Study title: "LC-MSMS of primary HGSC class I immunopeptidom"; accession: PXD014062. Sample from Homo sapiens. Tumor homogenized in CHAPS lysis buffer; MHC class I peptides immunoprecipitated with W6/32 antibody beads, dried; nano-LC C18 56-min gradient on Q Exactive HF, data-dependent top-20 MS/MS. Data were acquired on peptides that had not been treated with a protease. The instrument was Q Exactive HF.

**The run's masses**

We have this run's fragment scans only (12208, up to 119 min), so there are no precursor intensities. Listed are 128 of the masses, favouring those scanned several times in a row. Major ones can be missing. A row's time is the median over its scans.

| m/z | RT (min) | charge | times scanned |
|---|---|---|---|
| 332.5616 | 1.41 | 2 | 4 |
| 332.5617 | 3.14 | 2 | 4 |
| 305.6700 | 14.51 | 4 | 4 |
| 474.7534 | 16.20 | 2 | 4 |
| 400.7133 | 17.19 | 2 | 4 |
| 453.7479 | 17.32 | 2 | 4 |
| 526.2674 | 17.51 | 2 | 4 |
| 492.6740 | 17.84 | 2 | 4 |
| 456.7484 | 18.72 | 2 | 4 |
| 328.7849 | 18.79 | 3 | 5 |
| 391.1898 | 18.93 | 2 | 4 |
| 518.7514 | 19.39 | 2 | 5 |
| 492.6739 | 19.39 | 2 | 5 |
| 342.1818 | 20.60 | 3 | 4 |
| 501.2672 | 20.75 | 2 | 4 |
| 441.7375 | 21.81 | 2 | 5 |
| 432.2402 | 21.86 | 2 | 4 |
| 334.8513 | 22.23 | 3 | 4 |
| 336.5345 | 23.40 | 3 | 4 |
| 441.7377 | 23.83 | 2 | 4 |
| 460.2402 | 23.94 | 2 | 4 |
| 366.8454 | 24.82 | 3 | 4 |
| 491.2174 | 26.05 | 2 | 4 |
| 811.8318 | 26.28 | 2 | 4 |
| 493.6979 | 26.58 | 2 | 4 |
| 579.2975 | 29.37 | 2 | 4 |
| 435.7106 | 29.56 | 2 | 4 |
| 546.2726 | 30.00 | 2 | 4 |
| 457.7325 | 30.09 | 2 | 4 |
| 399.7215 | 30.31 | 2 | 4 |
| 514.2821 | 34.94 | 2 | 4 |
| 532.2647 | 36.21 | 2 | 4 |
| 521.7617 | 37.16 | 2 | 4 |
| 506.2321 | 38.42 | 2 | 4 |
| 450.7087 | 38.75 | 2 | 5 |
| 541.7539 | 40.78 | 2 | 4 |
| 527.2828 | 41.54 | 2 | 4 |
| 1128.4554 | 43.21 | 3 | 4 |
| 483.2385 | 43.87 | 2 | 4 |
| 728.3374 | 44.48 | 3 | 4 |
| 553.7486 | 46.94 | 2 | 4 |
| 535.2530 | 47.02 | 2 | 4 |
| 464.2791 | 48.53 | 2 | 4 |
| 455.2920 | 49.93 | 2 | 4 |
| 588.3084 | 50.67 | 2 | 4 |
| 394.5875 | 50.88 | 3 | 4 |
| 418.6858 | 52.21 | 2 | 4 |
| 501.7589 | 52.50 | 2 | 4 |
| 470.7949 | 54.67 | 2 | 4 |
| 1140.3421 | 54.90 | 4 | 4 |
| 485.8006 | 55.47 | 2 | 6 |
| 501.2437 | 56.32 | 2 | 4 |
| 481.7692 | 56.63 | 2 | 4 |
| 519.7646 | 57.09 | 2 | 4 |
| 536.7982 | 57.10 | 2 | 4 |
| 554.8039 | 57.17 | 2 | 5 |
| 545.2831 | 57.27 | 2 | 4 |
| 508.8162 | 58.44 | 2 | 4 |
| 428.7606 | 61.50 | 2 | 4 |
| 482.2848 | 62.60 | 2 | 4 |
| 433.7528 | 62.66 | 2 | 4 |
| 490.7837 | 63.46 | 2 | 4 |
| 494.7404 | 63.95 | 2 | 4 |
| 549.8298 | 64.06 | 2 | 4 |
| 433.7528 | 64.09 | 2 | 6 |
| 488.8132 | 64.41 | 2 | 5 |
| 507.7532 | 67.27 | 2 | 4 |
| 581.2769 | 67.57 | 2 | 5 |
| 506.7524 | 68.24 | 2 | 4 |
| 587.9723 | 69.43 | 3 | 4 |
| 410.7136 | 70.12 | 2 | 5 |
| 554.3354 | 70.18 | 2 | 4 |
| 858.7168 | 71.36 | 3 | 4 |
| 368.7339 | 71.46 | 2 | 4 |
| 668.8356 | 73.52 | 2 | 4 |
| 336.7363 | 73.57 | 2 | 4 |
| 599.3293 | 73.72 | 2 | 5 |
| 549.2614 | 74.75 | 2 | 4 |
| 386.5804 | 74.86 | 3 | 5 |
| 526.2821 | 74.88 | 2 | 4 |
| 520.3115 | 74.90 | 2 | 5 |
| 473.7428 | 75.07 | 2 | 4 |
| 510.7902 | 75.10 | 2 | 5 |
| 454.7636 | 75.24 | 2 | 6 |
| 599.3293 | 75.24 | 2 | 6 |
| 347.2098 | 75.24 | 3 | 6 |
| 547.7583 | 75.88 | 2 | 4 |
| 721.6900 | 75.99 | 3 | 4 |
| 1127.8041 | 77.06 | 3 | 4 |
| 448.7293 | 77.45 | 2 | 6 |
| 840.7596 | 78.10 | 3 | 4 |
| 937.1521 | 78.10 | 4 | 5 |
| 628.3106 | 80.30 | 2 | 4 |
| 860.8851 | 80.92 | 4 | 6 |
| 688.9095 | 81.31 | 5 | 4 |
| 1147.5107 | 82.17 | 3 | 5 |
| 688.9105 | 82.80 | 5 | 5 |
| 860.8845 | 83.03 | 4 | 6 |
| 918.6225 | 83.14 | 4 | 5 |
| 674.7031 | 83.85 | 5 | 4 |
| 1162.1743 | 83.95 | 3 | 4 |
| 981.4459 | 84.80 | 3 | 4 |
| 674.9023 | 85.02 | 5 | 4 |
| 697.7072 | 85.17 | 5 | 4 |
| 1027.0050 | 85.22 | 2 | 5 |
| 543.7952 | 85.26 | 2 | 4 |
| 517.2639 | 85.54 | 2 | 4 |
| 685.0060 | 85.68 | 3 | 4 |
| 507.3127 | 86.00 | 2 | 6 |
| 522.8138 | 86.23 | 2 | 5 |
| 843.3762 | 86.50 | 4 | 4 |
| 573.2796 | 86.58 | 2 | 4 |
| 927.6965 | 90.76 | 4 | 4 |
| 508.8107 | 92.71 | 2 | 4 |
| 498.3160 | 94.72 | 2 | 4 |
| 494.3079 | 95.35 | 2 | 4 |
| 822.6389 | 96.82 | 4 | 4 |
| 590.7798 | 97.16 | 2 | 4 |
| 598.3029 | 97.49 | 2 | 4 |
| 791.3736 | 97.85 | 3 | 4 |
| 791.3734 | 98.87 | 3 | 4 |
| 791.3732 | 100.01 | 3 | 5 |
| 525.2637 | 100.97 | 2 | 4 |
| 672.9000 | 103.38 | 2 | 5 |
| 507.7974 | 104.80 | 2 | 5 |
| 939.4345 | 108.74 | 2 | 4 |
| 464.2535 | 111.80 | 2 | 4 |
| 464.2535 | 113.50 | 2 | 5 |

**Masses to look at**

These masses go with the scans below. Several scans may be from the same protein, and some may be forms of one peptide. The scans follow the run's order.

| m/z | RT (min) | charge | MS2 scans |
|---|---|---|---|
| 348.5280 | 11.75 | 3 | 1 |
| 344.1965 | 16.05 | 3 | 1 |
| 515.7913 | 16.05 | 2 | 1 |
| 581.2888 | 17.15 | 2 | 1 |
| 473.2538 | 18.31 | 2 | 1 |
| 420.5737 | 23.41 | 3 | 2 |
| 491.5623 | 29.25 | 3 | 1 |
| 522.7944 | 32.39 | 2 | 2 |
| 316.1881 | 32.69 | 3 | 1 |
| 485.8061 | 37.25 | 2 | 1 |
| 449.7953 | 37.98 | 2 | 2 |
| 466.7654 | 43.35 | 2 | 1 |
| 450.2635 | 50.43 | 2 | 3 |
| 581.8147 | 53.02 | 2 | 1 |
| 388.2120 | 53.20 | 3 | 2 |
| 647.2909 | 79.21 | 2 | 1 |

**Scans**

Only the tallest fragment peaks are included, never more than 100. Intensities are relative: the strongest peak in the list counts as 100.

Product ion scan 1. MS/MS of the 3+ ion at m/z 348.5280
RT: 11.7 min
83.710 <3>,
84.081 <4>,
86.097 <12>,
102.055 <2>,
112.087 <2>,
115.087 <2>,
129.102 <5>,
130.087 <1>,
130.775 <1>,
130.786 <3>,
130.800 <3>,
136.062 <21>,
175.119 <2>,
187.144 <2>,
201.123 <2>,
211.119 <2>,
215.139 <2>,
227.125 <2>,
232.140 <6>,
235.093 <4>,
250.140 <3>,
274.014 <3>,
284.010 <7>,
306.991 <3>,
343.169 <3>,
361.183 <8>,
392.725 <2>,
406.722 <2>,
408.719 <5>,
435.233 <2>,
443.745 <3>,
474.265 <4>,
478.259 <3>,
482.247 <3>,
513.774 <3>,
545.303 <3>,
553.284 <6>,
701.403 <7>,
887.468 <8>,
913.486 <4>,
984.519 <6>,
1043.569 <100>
Peaks accounted for: 175.12 y1+ | 232.14 y2+ | 361.18 y3+ | 474.27 y4+ | 545.30 y5+ | 701.40 y6+ | 408.72 y7++ | 343.17 b3+ | 250.14 b4++ | 406.72 b7++ | 435.23 b8++ | 478.26 y8-NH3++ | 211.12 b2-NH3+ | 482.25 b4-NH3+ | 553.28 b5-NH3+ | 1043.57 p+ | 86.10 imm L/I | 102.06 imm E | 112.09 imm R-NH3
Peptide call: ARDRALEGR 99%

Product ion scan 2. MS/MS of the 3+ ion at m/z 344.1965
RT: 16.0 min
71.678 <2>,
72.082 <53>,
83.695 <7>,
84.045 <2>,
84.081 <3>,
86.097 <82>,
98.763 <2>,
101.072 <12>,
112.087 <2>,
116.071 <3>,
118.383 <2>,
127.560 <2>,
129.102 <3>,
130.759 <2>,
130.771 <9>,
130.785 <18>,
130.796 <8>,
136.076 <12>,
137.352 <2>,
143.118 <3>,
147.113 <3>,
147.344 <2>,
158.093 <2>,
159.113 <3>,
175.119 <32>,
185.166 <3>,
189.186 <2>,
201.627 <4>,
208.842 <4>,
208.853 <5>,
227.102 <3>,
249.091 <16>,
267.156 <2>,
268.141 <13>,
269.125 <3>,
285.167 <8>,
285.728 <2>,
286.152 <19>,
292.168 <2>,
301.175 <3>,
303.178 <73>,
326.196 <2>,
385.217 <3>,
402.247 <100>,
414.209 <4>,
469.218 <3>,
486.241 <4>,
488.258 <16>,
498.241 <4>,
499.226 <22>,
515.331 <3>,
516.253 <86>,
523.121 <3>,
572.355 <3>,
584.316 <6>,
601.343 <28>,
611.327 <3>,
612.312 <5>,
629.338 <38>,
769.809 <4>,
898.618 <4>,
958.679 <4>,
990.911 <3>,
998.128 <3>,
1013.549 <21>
Peaks accounted for: 175.12 y1+ | 303.18 y2+ | 402.25 y3+ | 201.63 y3++ | 515.33 y4+ | 572.36 y5+ | 285.17 b2+ | 516.25 b5+ | 629.34 b6+ | 158.09 y1-NH3+ | 286.15 y2-NH3+ | 385.22 y3-NH3+ | 267.16 b2-H2O+ | 268.14 b2-NH3+ | 498.24 b5-H2O+ | 499.23 b5-NH3+ | 611.33 b6-H2O+ | 612.31 b6-NH3+ | 101.07 a1+ | 488.26 a5+ | 601.34 a6+ | 72.08 imm V | 84.05 imm Q-NH3 | 86.10 imm L/I | 112.09 imm R-NH3
Peptide call: QRSSGLVQR 99%

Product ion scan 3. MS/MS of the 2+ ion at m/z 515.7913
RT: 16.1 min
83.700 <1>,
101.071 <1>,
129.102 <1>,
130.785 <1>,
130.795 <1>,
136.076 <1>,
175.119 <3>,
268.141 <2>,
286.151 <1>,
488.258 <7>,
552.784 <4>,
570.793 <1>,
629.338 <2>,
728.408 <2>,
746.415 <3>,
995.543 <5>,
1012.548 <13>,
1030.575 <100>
Peaks accounted for: 175.12 y1+ | 746.42 y7+ | 629.34 b6+ | 728.41 b7+ | 286.15 y2-NH3+ | 268.14 b2-NH3+ | 101.07 a1+ | 1030.58 p+
Peptide call: QRSSGLVQR 90%

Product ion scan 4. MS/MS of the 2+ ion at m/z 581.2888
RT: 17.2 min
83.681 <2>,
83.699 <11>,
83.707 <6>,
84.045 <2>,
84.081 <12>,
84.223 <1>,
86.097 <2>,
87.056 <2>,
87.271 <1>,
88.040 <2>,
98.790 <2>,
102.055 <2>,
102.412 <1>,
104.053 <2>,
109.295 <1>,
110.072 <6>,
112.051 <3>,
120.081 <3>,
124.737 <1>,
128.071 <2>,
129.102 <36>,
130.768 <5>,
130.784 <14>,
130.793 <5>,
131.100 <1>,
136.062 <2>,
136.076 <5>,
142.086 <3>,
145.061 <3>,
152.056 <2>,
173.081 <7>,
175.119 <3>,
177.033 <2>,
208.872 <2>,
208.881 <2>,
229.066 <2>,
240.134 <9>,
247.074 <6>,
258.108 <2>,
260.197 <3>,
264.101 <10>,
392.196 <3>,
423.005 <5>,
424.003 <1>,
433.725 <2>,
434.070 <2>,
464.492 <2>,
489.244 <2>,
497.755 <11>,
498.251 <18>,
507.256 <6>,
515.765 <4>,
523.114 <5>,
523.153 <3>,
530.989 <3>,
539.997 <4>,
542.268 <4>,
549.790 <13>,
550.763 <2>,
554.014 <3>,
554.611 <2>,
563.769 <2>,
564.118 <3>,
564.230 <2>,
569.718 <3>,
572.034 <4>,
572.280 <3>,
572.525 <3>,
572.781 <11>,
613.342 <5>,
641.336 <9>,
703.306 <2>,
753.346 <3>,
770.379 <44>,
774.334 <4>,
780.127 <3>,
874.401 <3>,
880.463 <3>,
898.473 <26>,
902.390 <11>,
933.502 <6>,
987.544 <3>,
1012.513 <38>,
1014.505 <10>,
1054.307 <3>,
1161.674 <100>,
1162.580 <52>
Peaks accounted for: 264.10 y2+ | 392.20 y3+ | 542.27 b4+ | 641.34 b5+ | 770.38 b6+ | 898.47 b7+ | 1012.51 b8+ | 247.07 y2-NH3+ | 753.35 b6-NH3+ | 880.46 b7-H2O+ | 497.76 b8-H2O++ | 498.25 b8-NH3++ | 613.34 a5+ | 572.28 p-H2O++ | 84.05 imm E-H2O | 84.08 imm K-NH3 | 87.06 imm N | 102.06 imm E | 104.05 imm M
Peptide call: QREQVEKNM 99%

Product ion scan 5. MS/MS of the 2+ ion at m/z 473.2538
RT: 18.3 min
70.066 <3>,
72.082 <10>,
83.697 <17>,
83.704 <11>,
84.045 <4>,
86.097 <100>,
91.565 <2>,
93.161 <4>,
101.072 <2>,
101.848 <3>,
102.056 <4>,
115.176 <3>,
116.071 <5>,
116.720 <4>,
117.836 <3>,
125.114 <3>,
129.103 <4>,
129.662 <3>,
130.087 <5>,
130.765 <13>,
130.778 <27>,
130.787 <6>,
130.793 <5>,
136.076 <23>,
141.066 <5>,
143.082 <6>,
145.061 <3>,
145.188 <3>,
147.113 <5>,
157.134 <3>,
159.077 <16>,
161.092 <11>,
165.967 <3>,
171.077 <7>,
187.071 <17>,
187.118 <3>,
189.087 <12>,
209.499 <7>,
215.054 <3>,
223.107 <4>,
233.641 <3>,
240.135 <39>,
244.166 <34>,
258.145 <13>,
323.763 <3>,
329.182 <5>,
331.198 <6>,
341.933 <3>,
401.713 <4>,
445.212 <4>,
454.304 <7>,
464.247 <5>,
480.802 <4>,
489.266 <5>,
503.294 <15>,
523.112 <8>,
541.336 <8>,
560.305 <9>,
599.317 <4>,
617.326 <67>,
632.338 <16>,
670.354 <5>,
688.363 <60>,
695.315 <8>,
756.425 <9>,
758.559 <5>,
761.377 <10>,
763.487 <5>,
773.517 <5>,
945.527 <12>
Peaks accounted for: 147.11 y1+ | 244.17 y2+ | 331.20 y3+ | 489.27 y5+ | 560.31 y6+ | 617.33 y7+ | 688.36 y8+ | 145.06 b2+ | 258.15 b3+ | 329.18 b4+ | 129.10 y1-H2O+ | 130.09 y1-NH3+ | 599.32 y7-H2O+ | 670.35 y8-H2O+ | 240.14 b3-H2O+ | 464.25 p-H2O++ | 141.07 internal AS-H2O | 159.08 internal AS | 70.07 imm P | 86.10 imm L/I
Peptide call: GSIAGASASPK 99%

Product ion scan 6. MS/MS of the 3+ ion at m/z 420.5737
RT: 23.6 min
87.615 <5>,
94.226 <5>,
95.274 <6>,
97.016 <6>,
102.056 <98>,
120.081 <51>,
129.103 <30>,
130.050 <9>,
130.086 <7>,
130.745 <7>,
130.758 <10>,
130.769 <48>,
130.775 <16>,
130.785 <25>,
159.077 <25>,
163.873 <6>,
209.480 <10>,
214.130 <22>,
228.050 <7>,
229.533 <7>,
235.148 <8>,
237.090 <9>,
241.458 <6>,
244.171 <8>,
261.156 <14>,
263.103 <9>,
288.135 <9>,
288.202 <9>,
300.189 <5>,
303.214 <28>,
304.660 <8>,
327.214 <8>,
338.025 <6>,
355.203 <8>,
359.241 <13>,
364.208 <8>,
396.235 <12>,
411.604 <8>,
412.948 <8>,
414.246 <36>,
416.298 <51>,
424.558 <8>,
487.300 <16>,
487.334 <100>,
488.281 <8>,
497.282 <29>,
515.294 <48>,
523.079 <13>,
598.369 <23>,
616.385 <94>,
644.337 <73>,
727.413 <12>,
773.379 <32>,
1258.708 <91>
Peaks accounted for: 303.21 y2+ | 416.30 y3+ | 487.33 y4+ | 244.17 y4++ | 616.39 y5+ | 214.13 b2+ | 327.21 b3+ | 414.25 b4+ | 515.29 b5+ | 644.34 b6+ | 773.38 b7+ | 129.10 y1-H2O+ | 130.09 y1-NH3+ | 598.37 y5-H2O+ | 727.41 y6-H2O+ | 364.21 y6-H2O++ | 396.24 b4-H2O+ | 497.28 b5-H2O+ | 487.30 a5+ | 102.06 imm E
Peptide call: GRISTEEAIRK 99%

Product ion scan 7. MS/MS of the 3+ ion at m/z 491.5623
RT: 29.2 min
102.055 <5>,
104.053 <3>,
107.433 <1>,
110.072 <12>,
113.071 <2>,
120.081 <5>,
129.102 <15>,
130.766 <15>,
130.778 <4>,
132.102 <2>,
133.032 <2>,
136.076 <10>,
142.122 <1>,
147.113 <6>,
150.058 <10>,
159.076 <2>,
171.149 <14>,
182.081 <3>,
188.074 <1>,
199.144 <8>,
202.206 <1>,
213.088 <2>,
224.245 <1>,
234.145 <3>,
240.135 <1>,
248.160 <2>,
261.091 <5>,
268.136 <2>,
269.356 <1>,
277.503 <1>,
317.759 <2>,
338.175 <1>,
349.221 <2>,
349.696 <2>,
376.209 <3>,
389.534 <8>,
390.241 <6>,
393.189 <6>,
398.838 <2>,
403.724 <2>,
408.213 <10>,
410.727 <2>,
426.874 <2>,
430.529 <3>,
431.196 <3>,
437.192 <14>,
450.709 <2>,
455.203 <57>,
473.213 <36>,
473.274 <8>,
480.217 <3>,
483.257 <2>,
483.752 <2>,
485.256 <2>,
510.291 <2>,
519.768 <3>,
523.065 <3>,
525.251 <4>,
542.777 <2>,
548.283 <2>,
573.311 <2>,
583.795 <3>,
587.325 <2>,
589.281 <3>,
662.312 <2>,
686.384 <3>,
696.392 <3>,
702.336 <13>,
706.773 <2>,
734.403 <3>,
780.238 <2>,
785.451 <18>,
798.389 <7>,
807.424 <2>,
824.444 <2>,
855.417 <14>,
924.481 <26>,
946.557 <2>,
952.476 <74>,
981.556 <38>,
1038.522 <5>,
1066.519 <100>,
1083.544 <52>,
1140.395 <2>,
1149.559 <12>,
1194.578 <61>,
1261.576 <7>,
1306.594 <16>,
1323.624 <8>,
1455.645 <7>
Peaks accounted for: 150.06 y1+ | 702.34 b5+ | 408.21 b6++ | 952.48 b7+ | 1066.52 b8+ | 1194.58 b9+ | 1323.62 b10+ | 662.31 b10++ | 261.09 y2-H2O+ | 798.39 b6-NH3+ | 525.25 b8-NH3++ | 589.28 b9-NH3++ | 1306.59 b10-NH3+ | 924.48 a7+ | 1038.52 a8+ | 102.06 imm E | 104.05 imm M | 110.07 imm H
Peptide call: RRMEELHNQEM 99%

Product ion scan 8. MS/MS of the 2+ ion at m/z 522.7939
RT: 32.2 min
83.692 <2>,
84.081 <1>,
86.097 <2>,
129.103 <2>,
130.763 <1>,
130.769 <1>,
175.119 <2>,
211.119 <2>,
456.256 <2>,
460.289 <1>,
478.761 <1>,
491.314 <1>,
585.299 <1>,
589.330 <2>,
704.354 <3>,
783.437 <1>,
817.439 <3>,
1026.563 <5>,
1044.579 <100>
Peaks accounted for: 175.12 y1+ | 460.29 y4+ | 589.33 y5+ | 704.35 y6+ | 817.44 y7+ | 456.26 b4+ | 585.30 b5+ | 783.44 b7+ | 478.76 y8-NH3++ | 211.12 b2-NH3+ | 1044.58 p+ | 86.10 imm L/I
Peptide call: ARIDEVVSR 90%

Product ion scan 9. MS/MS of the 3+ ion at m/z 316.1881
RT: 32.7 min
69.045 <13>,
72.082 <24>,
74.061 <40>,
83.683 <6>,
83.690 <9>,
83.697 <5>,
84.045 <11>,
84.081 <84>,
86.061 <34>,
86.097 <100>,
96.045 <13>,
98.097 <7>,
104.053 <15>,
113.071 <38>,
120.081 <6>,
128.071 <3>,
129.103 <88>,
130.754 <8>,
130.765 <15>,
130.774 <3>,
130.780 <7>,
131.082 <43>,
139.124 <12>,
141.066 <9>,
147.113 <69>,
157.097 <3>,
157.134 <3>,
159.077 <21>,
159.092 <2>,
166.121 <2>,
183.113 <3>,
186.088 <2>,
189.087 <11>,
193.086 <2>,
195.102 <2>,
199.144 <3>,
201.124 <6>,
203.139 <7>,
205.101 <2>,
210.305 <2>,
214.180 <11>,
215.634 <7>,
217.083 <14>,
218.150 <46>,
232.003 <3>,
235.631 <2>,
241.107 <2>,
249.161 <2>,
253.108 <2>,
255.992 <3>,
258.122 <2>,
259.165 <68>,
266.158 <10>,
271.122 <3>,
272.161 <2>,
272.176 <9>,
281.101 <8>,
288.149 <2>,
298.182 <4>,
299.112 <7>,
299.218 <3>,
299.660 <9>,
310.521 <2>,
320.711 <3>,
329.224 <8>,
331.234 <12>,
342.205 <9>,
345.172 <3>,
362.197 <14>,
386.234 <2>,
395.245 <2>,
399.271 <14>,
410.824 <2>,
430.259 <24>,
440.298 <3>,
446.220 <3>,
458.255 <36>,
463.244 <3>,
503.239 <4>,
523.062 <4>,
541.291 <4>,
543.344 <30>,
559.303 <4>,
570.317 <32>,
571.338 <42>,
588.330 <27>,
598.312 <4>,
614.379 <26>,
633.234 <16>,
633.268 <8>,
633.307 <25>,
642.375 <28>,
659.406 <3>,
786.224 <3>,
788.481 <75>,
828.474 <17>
Peaks accounted for: 147.11 y1+ | 74.06 y1++ | 218.15 y2+ | 331.23 y3+ | 166.12 y3++ | 329.22 y6++ | 788.48 y7+ | 159.08 b2+ | 446.22 b4+ | 503.24 b5+ | 129.10 y1-H2O+ | 201.12 y2-NH3+ | 320.71 y6-NH3++ | 386.23 y7-NH3++ | 141.07 b2-H2O+ | 598.31 b6-H2O+ | 299.66 b6-H2O++ | 131.08 a2+ | 345.17 internal MRG | 440.30 internal RGII | 458.26 internal MRGI | 84.08 imm K-NH3 | 86.10 imm L/I | 104.05 imm M
Peptide call: GTMRGIIAK 99%

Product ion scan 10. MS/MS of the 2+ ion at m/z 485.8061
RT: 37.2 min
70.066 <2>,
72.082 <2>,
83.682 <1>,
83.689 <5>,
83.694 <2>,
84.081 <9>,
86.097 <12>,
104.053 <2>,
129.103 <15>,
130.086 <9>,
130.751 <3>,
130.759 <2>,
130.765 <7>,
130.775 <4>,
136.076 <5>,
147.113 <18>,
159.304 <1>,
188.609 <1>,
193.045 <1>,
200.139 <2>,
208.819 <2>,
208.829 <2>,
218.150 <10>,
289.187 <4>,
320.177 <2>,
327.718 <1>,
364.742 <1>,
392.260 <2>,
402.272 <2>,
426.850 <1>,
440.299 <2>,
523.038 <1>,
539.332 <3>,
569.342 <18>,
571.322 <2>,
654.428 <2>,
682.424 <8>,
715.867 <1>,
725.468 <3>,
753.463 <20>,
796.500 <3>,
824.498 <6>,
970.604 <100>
Peaks accounted for: 147.11 y1+ | 218.15 y2+ | 289.19 y3+ | 402.27 y4+ | 440.30 b4+ | 569.34 b5+ | 682.42 b6+ | 753.46 b7+ | 824.50 b8+ | 129.10 y1-H2O+ | 130.09 y1-NH3+ | 200.14 y2-H2O+ | 654.43 a6+ | 725.47 a7+ | 796.50 a8+ | 970.60 p+ | 72.08 imm V | 84.08 imm K-NH3 | 86.10 imm L/I
Peptide call: ARLVEIAAK 99%

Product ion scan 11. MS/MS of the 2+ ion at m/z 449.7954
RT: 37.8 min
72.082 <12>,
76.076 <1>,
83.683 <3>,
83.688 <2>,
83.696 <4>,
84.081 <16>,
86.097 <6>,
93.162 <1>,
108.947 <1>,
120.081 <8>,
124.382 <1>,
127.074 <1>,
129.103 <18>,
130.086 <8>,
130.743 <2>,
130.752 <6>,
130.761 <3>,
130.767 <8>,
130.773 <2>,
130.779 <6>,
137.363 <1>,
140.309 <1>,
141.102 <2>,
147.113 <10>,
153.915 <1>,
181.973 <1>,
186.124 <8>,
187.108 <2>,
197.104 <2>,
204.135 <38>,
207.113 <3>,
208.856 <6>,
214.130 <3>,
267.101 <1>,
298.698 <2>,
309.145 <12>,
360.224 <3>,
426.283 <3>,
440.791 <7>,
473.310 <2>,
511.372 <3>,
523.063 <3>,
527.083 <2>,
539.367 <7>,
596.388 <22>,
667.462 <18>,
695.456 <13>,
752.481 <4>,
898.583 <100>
Peaks accounted for: 147.11 y1+ | 204.14 y2+ | 360.22 y4+ | 473.31 y5+ | 214.13 b2+ | 426.28 b4+ | 539.37 b5+ | 596.39 b6+ | 298.70 b6++ | 695.46 b7+ | 752.48 b8+ | 129.10 y1-H2O+ | 130.09 y1-NH3+ | 186.12 y2-H2O+ | 187.11 y2-NH3+ | 197.10 b2-NH3+ | 511.37 a5+ | 667.46 a7+ | 440.79 p-H2O++ | 898.58 p+ | 72.08 imm V | 84.08 imm K-NH3 | 86.10 imm L/I
Peptide call: GRVLIGVGK 99%

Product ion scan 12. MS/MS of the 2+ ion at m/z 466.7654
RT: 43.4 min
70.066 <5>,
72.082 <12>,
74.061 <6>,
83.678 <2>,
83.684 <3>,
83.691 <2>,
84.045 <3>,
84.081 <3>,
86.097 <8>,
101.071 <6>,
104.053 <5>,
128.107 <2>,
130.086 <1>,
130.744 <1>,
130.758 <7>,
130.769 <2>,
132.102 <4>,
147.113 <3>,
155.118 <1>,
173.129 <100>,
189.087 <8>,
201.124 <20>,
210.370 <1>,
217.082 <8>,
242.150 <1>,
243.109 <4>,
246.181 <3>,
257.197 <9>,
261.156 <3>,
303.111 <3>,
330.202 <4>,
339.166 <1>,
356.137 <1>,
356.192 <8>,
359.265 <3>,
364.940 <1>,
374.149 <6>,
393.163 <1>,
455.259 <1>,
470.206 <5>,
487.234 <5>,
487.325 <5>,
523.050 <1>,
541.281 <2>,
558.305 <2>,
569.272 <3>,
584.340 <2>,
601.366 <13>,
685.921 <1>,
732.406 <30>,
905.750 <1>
Peaks accounted for: 147.11 y1+ | 246.18 y2+ | 359.27 y3+ | 487.33 y5+ | 601.37 y6+ | 732.41 y7+ | 201.12 b2+ | 130.09 y1-NH3+ | 584.34 y6-NH3+ | 74.06 a1+ | 173.13 a2+ | 242.15 internal GAL | 243.11 internal NGA | 303.11 internal MNG | 356.19 internal NGAL | 374.15 internal MNGA | 72.08 imm V | 84.08 imm K-NH3 | 86.10 imm L/I | 104.05 imm M
Peptide call: TVMNGALVK 99%

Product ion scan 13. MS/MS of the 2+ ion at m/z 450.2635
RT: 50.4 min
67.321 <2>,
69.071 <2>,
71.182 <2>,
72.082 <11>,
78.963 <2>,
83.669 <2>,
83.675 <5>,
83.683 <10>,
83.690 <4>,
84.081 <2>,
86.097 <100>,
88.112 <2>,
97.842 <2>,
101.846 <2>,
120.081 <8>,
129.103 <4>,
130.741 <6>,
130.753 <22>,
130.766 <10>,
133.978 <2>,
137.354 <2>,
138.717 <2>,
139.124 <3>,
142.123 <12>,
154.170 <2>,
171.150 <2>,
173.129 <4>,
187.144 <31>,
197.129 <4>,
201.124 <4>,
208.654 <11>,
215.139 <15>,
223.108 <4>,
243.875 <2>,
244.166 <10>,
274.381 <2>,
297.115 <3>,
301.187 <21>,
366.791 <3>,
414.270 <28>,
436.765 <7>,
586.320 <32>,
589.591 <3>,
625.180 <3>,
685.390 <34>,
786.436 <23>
Peaks accounted for: 244.17 y2+ | 301.19 y3+ | 414.27 y4+ | 586.32 y6+ | 685.39 y7+ | 786.44 y8+ | 215.14 b2+ | 129.10 y1-H2O+ | 197.13 b2-H2O+ | 187.14 a2+ | 173.13 internal TV-CO | 201.12 internal TV | 72.08 imm V | 84.08 imm K-NH3 | 86.10 imm L/I
Peptide call: ITVGDIGPK 99%

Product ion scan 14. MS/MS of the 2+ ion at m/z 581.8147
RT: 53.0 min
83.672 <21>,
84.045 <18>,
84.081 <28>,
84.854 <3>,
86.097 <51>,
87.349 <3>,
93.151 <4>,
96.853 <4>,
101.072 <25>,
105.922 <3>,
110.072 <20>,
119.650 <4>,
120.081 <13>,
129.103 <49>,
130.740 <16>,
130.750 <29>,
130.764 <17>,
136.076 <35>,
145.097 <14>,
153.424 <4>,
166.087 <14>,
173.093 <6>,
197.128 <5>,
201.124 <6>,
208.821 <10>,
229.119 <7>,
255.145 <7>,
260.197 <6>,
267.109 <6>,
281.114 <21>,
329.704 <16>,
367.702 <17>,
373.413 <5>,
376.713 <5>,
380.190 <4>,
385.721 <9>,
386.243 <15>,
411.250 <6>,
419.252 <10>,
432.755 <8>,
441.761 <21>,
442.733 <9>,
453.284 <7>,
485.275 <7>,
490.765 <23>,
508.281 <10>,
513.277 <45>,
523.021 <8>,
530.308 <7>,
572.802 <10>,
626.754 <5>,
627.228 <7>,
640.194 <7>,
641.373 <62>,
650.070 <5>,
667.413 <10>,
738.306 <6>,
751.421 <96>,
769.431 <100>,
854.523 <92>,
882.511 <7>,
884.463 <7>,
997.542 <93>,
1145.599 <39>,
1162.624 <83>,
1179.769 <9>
Peaks accounted for: 166.09 y1+ | 281.11 y2+ | 513.28 b4+ | 641.37 b5+ | 769.43 b6+ | 882.51 b7+ | 441.76 b7++ | 997.54 b8+ | 751.42 b6-H2O+ | 432.76 b7-H2O++ | 490.77 b8-NH3++ | 101.07 a1+ | 854.52 a7+ | 1162.62 p+ | 201.12 internal ID-CO | 229.12 internal ID | 485.28 internal IDKQ | 84.05 imm Q-NH3 | 84.08 imm K-NH3 | 86.10 imm L/I | 120.08 imm F
Peptide call: QRIDKQIDF 99%

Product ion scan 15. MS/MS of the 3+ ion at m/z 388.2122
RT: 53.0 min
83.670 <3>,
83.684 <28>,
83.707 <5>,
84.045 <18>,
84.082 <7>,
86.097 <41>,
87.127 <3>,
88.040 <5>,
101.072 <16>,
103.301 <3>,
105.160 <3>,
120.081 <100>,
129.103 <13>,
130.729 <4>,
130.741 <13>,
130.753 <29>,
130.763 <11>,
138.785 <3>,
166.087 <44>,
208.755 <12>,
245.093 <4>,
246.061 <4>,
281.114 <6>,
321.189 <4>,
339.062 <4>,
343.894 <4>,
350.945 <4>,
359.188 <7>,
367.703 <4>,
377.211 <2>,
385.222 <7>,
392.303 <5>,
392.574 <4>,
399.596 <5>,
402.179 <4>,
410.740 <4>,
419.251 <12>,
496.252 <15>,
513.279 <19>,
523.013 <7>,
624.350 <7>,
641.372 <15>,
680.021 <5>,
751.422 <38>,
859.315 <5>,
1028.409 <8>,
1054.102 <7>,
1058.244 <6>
The same neutral mass as scan 14, in a different charge state and at about the same time. The peaks in common include that scan's b4+, b5+, y1+ and y2+.
Peaks accounted for: 166.09 y1+ | 281.11 y2+ | 513.28 b4+ | 641.37 b5+ | 321.19 b5++ | 385.22 b6++ | 496.25 b4-NH3+ | 624.35 b5-NH3+ | 751.42 b6-H2O+ | 101.07 a1+ | 84.05 imm Q-NH3 | 84.08 imm K-NH3 | 86.10 imm L/I | 88.04 imm D | 120.08 imm F
Peptide call: QRIDKQIDF 99%

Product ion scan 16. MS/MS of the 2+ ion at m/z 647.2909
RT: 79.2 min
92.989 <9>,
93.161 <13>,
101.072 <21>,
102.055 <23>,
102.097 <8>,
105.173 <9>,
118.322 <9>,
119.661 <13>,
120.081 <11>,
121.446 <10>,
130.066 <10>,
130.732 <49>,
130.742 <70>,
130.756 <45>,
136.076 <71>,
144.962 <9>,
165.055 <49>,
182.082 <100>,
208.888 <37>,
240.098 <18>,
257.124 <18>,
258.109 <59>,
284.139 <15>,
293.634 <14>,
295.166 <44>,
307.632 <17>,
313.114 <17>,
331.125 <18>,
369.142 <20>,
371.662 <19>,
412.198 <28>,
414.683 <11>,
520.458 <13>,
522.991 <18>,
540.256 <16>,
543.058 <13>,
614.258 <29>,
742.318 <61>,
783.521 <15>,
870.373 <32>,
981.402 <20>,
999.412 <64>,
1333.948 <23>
Peaks accounted for: 182.08 y1+ | 295.17 y2+ | 331.13 b3+ | 614.26 b5+ | 742.32 b6+ | 870.37 b7+ | 999.41 b8+ | 313.11 b3-H2O+ | 981.40 b8-H2O+ | 101.07 a1+ | 240.10 internal QE-H2O | 257.12 internal QQ | 258.11 internal QE | 284.14 internal PW | 412.20 internal PWQ | 540.26 internal PWQQ | 102.06 imm E | 136.08 imm Y
Peptide call: QSDPWQQELY 99%

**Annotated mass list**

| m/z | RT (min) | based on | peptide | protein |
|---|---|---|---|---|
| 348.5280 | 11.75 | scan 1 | ARDRALEGR | TRAPPC5 |
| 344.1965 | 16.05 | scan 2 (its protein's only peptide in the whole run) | QRSSGLVQR | GOLPH3 (rests on one peptide) |
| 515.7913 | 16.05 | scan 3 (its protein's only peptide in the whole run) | QRSSGLVQR | GOLPH3 (rests on one peptide) |
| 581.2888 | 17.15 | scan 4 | QREQVEKNM | SFPQ |
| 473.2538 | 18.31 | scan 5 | GSIAGASASPK | DSP |
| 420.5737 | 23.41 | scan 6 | GRISTEEAIRK | DSP |
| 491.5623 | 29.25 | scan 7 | RRMEELHNQEM | SFPQ |
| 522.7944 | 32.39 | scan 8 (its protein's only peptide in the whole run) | ARIDEVVSR | ALKBH5 (rests on one peptide) |
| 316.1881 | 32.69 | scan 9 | GTMRGIIAK | ACADVL |
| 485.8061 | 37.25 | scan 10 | ARLVEIAAK | ACOX1 |
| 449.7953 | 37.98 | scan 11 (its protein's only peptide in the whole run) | GRVLIGVGK | SF3B3 (rests on one peptide) |
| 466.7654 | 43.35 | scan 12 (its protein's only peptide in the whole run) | TVMNGALVK | SLC6A6 (rests on one peptide) |
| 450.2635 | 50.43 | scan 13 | ITVGDIGPK | ACOX1 |
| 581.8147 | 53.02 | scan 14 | QRIDKQIDF | DSP |
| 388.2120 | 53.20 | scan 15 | QRIDKQIDF | DSP |
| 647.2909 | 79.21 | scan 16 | QSDPWQQELY | ACADVL |

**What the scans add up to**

- Scans 4 and 7: 2 peptides of Splicing factor, proline- and glutamine-rich (SFPQ, P23246). These scans cover residues 504-512 and 547-557 of its 707 residues.
- Scans 5, 6, 14 and 15: 3 peptides of Desmoplakin (DSP, P15924). These scans cover residues 868-876, 2016-2026 and 2743-2753 of its 2871 residues.
- Scans 9 and 16: 2 peptides of Very long-chain specific acyl-CoA dehydrogenase, mitochondrial (ACADVL, P49748). These scans cover residues 350-358 and 622-631 of its 655 residues.
- Scans 10 and 13: 2 peptides of Peroxisomal acyl-coenzyme A oxidase 1 (ACOX1, Q15067). These scans cover residues 221-229 and 492-500 of its 660 residues.